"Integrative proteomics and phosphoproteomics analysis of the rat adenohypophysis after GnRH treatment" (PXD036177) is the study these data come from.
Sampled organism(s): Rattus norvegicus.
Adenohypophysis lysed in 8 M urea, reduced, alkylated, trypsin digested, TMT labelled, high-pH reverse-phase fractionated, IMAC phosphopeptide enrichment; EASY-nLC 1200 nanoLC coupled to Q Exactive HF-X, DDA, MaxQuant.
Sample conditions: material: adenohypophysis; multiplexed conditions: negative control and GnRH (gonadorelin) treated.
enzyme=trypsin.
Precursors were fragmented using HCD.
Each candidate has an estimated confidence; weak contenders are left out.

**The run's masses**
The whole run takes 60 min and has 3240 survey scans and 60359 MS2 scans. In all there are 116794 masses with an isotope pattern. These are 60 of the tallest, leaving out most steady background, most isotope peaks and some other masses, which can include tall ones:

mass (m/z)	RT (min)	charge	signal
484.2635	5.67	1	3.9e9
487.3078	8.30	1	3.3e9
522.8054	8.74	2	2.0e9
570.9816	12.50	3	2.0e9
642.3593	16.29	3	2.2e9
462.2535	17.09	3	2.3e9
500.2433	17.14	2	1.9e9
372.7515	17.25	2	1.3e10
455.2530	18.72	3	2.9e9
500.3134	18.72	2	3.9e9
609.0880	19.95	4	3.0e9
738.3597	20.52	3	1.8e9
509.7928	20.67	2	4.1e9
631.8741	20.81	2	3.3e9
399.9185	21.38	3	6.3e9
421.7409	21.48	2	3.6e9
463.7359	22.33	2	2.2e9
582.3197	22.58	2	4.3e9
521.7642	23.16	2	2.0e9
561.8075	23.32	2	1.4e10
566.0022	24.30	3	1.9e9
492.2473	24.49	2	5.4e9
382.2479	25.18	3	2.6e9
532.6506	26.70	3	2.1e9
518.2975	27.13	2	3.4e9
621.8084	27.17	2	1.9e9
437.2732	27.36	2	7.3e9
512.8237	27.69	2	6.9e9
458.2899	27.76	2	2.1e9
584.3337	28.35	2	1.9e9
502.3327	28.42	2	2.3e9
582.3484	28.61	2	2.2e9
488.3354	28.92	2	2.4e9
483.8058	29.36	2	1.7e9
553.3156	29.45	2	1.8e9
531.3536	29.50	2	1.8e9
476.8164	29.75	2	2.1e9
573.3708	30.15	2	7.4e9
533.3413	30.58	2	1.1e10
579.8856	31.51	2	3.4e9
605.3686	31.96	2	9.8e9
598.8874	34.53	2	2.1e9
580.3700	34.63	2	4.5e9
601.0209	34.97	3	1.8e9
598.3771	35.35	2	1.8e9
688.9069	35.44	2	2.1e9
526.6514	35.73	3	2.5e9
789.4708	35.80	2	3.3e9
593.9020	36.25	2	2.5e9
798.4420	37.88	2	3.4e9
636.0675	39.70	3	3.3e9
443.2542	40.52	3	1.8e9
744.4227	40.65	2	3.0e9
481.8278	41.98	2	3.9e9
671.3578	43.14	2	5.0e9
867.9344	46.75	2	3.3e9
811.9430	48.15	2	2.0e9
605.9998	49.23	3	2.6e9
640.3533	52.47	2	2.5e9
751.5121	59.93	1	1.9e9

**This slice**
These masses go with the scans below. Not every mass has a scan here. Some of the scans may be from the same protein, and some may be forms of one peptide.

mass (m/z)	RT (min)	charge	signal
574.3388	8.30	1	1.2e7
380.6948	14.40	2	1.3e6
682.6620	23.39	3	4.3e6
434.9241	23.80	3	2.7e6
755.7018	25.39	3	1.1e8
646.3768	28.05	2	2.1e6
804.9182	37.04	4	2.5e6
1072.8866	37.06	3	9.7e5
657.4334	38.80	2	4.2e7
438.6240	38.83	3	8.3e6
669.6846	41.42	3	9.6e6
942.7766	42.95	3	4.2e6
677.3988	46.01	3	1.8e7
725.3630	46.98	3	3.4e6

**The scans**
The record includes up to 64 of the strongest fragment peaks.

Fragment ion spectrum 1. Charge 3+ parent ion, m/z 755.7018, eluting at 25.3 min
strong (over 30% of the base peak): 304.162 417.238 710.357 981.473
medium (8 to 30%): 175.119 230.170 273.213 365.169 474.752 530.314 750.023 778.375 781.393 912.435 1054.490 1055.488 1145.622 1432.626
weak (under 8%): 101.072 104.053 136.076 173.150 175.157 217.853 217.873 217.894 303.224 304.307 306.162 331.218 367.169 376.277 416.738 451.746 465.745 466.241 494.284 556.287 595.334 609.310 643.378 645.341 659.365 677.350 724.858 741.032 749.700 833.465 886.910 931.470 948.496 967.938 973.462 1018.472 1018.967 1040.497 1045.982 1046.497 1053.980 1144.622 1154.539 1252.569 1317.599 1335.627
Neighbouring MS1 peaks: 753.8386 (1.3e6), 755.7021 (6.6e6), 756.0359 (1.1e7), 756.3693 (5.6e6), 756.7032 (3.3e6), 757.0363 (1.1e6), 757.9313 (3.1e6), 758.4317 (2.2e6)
ID: no peptide assigned

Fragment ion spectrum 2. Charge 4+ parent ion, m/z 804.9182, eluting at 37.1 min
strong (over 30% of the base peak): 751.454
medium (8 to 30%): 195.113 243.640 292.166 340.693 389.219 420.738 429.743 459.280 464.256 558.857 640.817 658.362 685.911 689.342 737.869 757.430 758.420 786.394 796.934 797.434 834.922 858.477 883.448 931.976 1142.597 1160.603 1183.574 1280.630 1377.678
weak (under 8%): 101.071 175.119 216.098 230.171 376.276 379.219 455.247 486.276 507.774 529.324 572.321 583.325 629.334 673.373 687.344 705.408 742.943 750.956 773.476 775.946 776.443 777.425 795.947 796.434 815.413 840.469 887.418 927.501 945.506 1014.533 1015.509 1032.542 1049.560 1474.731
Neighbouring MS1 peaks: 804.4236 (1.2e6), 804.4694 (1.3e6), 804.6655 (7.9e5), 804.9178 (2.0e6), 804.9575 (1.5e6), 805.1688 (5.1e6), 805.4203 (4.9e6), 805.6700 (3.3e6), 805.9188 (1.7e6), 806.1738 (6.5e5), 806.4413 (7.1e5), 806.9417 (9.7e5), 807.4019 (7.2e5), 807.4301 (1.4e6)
ID: (+229.16)-ALDEVTSSQPPPPPPPPPPAQEAQESAPR, probability 99%
Matched peaks: 175.119 y1; 687.344 y6; 887.418 y8; 1183.574 y11; 1280.630 y12; 640.817 y12 2+; 1377.678 y13; 689.342 y13 2+; 1474.731 y14; 737.869 y14 2+; 786.394 y15 2+; 834.922 y16 2+; 883.448 y17 2+; 931.976 y18 2+; 529.324 b3; 658.362 b4; 757.430 b5; 858.477 b6; 945.506 b7; 1032.542 b8; 1160.603 b9; 840.469 b6-H2O; 927.501 b7-H2O; 1014.533 b8-H2O; 1142.597 b9-H2O; 195.113 internal PP; 216.098 internal SQ; 292.166 internal PPP; 389.219 internal PPPP; 486.276 internal PPPPP; 583.325 internal PPPPPP; 101.071 Imm-Q; 230.171 cleaved tag

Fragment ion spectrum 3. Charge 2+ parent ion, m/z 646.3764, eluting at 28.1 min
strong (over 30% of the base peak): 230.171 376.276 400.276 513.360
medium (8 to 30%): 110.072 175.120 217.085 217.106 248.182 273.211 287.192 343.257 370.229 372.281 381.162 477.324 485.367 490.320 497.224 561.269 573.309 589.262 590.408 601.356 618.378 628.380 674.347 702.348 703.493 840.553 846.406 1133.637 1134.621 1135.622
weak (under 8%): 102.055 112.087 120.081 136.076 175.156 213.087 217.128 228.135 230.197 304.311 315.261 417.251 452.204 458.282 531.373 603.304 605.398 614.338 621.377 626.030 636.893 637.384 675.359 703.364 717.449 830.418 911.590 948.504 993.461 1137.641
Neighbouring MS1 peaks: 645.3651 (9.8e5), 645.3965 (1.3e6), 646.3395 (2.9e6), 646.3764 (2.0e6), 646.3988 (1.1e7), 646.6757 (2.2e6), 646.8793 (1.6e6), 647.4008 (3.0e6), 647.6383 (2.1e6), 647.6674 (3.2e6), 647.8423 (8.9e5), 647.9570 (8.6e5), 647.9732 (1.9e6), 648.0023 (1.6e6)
ID: (+229.16)-C(+47.98)AHILTK(+229.16), probability 90%
Matched peaks: 376.276 y1; 477.324 y2; 590.408 y3; 703.493 y4; 840.553 y5; 911.590 y6; 381.162 b1; 452.204 b2; 589.262 b3; 702.348 b4; 561.269 a3; 674.347 a4; 110.072 Imm-H; 230.171 cleaved tag

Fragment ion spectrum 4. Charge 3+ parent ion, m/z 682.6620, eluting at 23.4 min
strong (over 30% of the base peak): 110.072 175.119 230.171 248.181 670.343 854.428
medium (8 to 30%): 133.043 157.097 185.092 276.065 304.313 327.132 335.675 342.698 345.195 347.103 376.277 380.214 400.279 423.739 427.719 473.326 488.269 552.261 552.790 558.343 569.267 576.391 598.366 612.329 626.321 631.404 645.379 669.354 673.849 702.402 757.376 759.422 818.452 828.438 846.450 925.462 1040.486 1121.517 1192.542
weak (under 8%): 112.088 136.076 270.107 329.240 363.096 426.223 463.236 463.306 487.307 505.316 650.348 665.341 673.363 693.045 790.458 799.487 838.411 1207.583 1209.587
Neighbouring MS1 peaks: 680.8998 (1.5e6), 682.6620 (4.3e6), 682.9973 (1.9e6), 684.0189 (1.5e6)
ID: (+229.16)-VASASGGSC(+57.02)DAPSPFNHR, probability 99%
Matched peaks: 175.119 y1; 426.223 y3; 670.343 y5; 335.675 y5 2+; 757.376 y6; 854.428 y7; 427.719 y7 2+; 925.462 y8; 463.236 y8 2+; 1040.486 y9; 329.240 b1; 400.279 b2; 487.307 b3; 558.343 b4; 645.379 b5; 702.402 b6; 759.422 b7; 846.450 b8; 1121.517 b10; 1192.542 b11; 828.438 b8-H2O; 157.097 internal PS-CO; 185.092 internal PS; 276.065 internal C(+57.02)D; 347.103 internal C(+57.02)DA; 363.096 internal SC(+57.02)D; 110.072 Imm-H; 112.088 Imm-R-NH3; 133.043 Imm-C(cam); 230.171 cleaved tag

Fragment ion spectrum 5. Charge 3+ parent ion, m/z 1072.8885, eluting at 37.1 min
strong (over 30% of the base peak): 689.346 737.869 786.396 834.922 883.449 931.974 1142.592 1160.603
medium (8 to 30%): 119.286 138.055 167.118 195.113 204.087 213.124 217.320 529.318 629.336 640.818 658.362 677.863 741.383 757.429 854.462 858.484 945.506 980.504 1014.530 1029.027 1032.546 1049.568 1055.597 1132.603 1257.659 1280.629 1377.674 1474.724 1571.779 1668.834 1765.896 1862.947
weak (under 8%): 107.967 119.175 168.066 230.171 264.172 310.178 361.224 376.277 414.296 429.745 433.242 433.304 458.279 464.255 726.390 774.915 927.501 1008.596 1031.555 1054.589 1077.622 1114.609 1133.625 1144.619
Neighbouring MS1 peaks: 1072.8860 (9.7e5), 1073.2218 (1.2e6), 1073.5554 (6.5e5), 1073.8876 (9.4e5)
The same neutral mass as scan 2, in a different charge state and at about the same time. The peaks in common include scan 2's y13, y13 2+, y14, y14 2+, y15 2+, y16 2+, y17 2+ and y18 2+.
ID: (+229.16)-ALDEVTSSQPPPPPPPPPPAQEAQESAPR, probability 99%
Matched peaks: 1280.629 y12; 640.818 y12 2+; 1377.674 y13; 689.346 y13 2+; 1474.724 y14; 737.869 y14 2+; 1571.779 y15; 786.396 y15 2+; 1668.834 y16; 834.922 y16 2+; 1765.896 y17; 883.449 y17 2+; 1862.947 y18; 931.974 y18 2+; 980.504 y19 2+; 1029.027 y20 2+; 414.296 b2; 529.318 b3; 658.362 b4; 757.429 b5; 858.484 b6; 945.506 b7; 1032.546 b8; 1160.603 b9; 1257.659 b10; 927.501 b7-H2O; 1014.530 b8-H2O; 1142.592 b9-H2O; 1132.603 a9; 167.118 internal PP-CO; 195.113 internal PP; 230.171 cleaved tag

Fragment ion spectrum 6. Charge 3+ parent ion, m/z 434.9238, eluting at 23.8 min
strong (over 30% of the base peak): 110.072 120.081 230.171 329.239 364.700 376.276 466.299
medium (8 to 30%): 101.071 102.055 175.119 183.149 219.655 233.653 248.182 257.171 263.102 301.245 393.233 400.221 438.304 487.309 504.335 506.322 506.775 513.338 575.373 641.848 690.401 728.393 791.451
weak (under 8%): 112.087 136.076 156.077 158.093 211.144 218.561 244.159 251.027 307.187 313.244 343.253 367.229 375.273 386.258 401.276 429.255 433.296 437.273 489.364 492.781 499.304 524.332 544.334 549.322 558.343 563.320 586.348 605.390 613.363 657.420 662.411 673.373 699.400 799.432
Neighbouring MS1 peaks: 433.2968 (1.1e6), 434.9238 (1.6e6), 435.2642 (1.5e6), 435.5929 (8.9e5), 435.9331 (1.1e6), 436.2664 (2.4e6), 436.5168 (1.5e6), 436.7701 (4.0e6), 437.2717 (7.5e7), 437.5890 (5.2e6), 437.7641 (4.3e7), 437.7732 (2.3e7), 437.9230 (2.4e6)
ID: (+229.16)-VHFDAQK(+229.16), probability 99%
Matched peaks: 376.276 y1; 504.335 y2; 575.373 y3; 690.401 y4; 329.239 b1; 466.299 b2; 233.653 b2 2+; 613.363 b3; 307.187 b3 2+; 728.393 b4; 364.700 b4 2+; 799.432 b5; 400.221 b5 2+; 487.309 y2-NH3; 244.159 y2-NH3 2+; 558.343 y3-NH3; 673.373 y4-NH3; 301.245 a1; 438.304 a2; 263.102 internal FD; 101.071 Imm-Q; 110.072 Imm-H; 120.081 Imm-F; 230.171 cleaved tag
Looks chimeric with: (+229.16)-YLVGEHK(+229.16) [z=3] - 506.322 b2; 513.338 y2; 605.390 b3; 662.411 b4; 699.400 y4; 791.451 b5

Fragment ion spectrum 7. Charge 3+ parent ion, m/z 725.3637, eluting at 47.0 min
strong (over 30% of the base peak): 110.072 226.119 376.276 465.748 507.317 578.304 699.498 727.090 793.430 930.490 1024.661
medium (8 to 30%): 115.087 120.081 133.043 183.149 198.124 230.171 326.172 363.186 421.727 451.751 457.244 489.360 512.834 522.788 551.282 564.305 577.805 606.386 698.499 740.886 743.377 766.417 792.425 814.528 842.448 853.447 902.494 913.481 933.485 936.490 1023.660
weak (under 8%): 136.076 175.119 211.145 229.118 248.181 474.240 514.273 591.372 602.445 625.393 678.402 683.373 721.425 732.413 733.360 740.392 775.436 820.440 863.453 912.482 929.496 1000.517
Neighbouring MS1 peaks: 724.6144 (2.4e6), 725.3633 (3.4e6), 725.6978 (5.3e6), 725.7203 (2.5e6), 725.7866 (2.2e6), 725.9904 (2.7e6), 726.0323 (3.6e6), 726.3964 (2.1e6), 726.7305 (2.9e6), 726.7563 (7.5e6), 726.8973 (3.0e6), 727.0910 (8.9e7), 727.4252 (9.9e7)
ID: (+229.16)-EDPTAVAC(+57.02)TFSC(+57.02)VMK(+229.16), probability 99%
Matched peaks: 376.276 y1; 507.317 y2; 606.386 y3; 766.417 y4; 853.447 y5; 1000.517 y6; 551.282 y7 2+; 474.240 b2; 743.377 b5; 842.448 b6; 913.481 b7; 120.081 Imm-F; 133.043 Imm-C(cam); 230.171 cleaved tag

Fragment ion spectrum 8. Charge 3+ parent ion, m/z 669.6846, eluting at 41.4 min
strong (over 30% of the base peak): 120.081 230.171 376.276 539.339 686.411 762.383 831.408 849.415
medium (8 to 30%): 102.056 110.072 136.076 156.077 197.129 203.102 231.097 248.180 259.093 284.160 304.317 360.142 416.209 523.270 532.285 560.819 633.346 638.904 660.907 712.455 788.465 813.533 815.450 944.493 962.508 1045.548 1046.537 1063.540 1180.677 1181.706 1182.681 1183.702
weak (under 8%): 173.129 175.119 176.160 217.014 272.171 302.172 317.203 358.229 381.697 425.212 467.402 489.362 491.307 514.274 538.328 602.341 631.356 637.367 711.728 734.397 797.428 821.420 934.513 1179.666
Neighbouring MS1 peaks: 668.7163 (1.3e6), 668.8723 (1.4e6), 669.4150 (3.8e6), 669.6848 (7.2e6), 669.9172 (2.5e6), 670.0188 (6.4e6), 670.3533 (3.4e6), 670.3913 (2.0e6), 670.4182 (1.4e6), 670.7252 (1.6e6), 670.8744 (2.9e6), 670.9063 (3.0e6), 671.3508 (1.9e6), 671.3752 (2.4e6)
ID: (+229.16)-QSSTESITEEFYK(+229.16), probability 99%
Matched peaks: 376.276 y1; 539.339 y2; 686.411 y3; 815.450 y4; 944.493 y5; 1045.548 y6; 523.270 y6 2+; 358.229 b1; 532.285 b3; 633.346 b4; 762.383 b5; 849.415 b6; 962.508 b7; 1063.540 b8; 797.428 y4-H2O; 514.274 b3-H2O; 831.408 b6-H2O; 1046.537 b8-NH3; 821.420 a6; 203.102 internal TE-CO; 231.097 internal TE; 259.093 internal EE; 284.160 internal SIT-H2O; 302.172 internal SIT; 360.142 internal TEE; 102.056 Imm-E; 120.081 Imm-F; 136.076 Imm-Y; 230.171 cleaved tag

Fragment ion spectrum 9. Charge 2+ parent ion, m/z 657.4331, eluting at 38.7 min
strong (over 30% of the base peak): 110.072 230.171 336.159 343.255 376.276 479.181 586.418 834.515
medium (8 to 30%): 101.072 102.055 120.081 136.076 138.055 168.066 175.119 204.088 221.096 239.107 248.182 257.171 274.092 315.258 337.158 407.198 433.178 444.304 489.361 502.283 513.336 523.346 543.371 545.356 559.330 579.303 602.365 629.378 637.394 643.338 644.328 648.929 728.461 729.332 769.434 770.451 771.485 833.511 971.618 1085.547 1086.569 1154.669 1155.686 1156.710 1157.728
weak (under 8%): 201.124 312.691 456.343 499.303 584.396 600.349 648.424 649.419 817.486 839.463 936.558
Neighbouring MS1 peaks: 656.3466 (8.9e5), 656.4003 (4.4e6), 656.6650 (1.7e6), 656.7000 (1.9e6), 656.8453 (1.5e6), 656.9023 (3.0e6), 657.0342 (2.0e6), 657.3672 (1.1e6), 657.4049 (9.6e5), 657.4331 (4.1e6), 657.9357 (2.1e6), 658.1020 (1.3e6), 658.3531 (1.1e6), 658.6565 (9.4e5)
ID: (+229.16)-LTVNAPIK(+229.16), probability 98%
Matched peaks: 376.276 y1; 489.361 y2; 586.418 y3; 771.485 y5; 971.618 y7; 343.255 b1; 444.304 b2; 543.371 b3; 728.461 b5; 315.258 a1; 648.424 precursor-H2O 2+; 648.929 precursor-NH3 2+; 230.171 cleaved tag

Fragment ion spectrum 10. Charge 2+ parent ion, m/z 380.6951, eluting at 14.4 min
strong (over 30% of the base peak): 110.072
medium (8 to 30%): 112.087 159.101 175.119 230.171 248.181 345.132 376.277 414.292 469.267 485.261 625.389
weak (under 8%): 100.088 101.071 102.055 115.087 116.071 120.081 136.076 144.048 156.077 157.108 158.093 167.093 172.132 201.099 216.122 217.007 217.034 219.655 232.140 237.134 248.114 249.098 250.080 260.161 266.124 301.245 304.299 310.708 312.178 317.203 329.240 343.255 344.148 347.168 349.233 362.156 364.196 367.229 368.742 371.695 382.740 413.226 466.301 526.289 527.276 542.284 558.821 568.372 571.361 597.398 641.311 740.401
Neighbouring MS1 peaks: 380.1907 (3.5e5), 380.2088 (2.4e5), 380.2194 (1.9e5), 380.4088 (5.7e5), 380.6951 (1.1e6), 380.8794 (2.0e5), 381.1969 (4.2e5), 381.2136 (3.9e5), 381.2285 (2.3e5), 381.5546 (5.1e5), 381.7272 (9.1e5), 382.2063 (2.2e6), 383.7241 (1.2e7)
ID: unknown

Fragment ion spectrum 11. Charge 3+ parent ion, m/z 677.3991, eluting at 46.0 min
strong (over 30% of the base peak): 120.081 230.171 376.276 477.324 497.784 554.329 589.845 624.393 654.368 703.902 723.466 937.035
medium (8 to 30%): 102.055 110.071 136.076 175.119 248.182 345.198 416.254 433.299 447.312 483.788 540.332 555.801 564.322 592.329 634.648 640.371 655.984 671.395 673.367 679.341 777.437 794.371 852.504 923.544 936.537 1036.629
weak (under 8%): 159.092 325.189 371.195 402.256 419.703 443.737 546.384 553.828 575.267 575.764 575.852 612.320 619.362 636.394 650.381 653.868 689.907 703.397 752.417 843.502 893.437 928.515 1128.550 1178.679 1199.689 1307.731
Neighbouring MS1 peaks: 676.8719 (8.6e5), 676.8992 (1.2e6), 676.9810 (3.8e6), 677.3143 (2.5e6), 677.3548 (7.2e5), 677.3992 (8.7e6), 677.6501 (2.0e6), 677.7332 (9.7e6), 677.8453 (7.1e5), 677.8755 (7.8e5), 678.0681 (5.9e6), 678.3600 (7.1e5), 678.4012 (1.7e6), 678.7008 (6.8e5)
ID: (+229.16)-DK(+229.16)EYLAEVFTK(+229.16), probability 99%
Matched peaks: 376.276 y1; 477.324 y2; 624.393 y3; 723.466 y4; 852.504 y5; 923.544 y6; 1036.629 y7; 1199.689 y8; 843.502 y10 2+; 345.198 b1; 416.254 b3 2+; 497.784 b4 2+; 554.329 b5 2+; 1178.679 b6; 589.845 b6 2+; 1307.731 b7; 654.368 b7 2+; 703.902 b8 2+; 777.437 b9 2+; 671.395 precursor-H2O 3+; 102.055 Imm-E; 120.081 Imm-F; 136.076 Imm-Y; 230.171 cleaved tag

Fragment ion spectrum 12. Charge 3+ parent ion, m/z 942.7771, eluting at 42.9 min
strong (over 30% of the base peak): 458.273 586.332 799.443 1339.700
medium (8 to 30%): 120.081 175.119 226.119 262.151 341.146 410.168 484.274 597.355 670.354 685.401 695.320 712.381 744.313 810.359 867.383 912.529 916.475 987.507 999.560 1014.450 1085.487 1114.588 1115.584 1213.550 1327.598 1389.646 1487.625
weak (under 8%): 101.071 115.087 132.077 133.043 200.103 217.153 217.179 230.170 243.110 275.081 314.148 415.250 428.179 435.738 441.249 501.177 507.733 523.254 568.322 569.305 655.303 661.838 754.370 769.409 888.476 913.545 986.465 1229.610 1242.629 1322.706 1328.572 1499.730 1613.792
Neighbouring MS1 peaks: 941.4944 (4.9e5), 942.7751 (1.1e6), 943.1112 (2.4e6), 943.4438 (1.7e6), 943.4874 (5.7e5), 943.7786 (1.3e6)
ID: (+229.16)-ANS(+79.97)LDGFAQNC(+57.02)PQDSINVQPVSR, probability 98%
Matched peaks: 175.119 y1; 262.151 y2; 458.273 y4; 586.332 y5; 685.401 y6; 799.443 y7; 912.529 y8; 999.560 y9; 1114.588 y10; 1339.700 y12; 670.354 y12 2+; 1499.730 y13; 415.250 b2; 810.359 b5; 867.383 b6; 1014.450 b7; 1085.487 b8; 1213.550 b9; 1327.598 b10; 1487.625 b11; 441.249 y4-NH3; 568.322 y5-H2O; 569.305 y5-NH3; 661.838 y12-NH3 2+; 484.274 b3-H3PO4; 597.355 b4-H3PO4; 712.381 b5-H3PO4; 769.409 b6-H3PO4; 916.475 b7-H3PO4; 987.507 b8-H3PO4; 1229.610 b10-H3PO4; 1389.646 b11-H3PO4; 200.103 internal AQ; 226.119 internal PQ; 243.110 internal QN; 275.081 internal NC(+57.02); 314.148 internal AQN; 341.146 internal PQD; 428.179 internal PQDS; 501.177 internal C(+57.02)PQD; 655.303 internal PQDSIN; 101.071 Imm-Q; 120.081 Imm-F; 133.043 Imm-C(cam); 230.170 cleaved tag; 1115.584 y10 isotope

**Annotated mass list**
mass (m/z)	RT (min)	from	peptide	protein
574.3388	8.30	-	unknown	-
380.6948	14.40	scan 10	unknown	-
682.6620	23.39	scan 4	(+229.16)-VASASGGSC(+57.02)DAPSPFNHR	Dbn1
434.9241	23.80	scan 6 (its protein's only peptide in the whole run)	(+229.16)-VHFDAQK(+229.16)	Dnajc28 (rests on one peptide)
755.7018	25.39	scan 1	unknown	-
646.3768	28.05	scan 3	(+229.16)-C(+47.98)AHILTK(+229.16)	Copg1
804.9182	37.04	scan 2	(+229.16)-ALDEVTSSQPPPPPPPPPPAQEAQESAPR	Dbn1
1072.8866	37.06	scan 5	(+229.16)-ALDEVTSSQPPPPPPPPPPAQEAQESAPR	Dbn1
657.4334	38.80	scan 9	(+229.16)-LTVNAPIK(+229.16)	Sphkap
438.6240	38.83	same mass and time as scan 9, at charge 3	(+229.16)-LTVNAPIK(+229.16)	Sphkap
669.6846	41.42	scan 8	(+229.16)-QSSTESITEEFYK(+229.16)	Sphkap
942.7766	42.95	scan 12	(+229.16)-ANS(+79.97)LDGFAQNC(+57.02)PQDSINVQPVSR	Sphkap
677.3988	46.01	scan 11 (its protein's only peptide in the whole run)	(+229.16)-DK(+229.16)EYLAEVFTK(+229.16)	Dmac2l (rests on one peptide)
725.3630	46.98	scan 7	(+229.16)-EDPTAVAC(+57.02)TFSC(+57.02)VMK(+229.16)	Copg1

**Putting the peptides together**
- Scans 2, 4 and 5: 2 peptides of Drebrin (Dbn1, Q07266). These scans cover residues 300-317 and 401-429 of its 707 residues.
- Scans 3 and 7: 2 peptides of Coatomer subunit gamma-1 (Copg1, Q4AEF8). These scans cover residues 44-50 and 715-729 of its 874 residues.
- Scans 8, 9 and 12: 3 peptides of A-kinase anchor protein SPHKAP (Sphkap, P0C6C0). These scans cover residues 1165-1177 and 1230-1260 of its 1683 residues.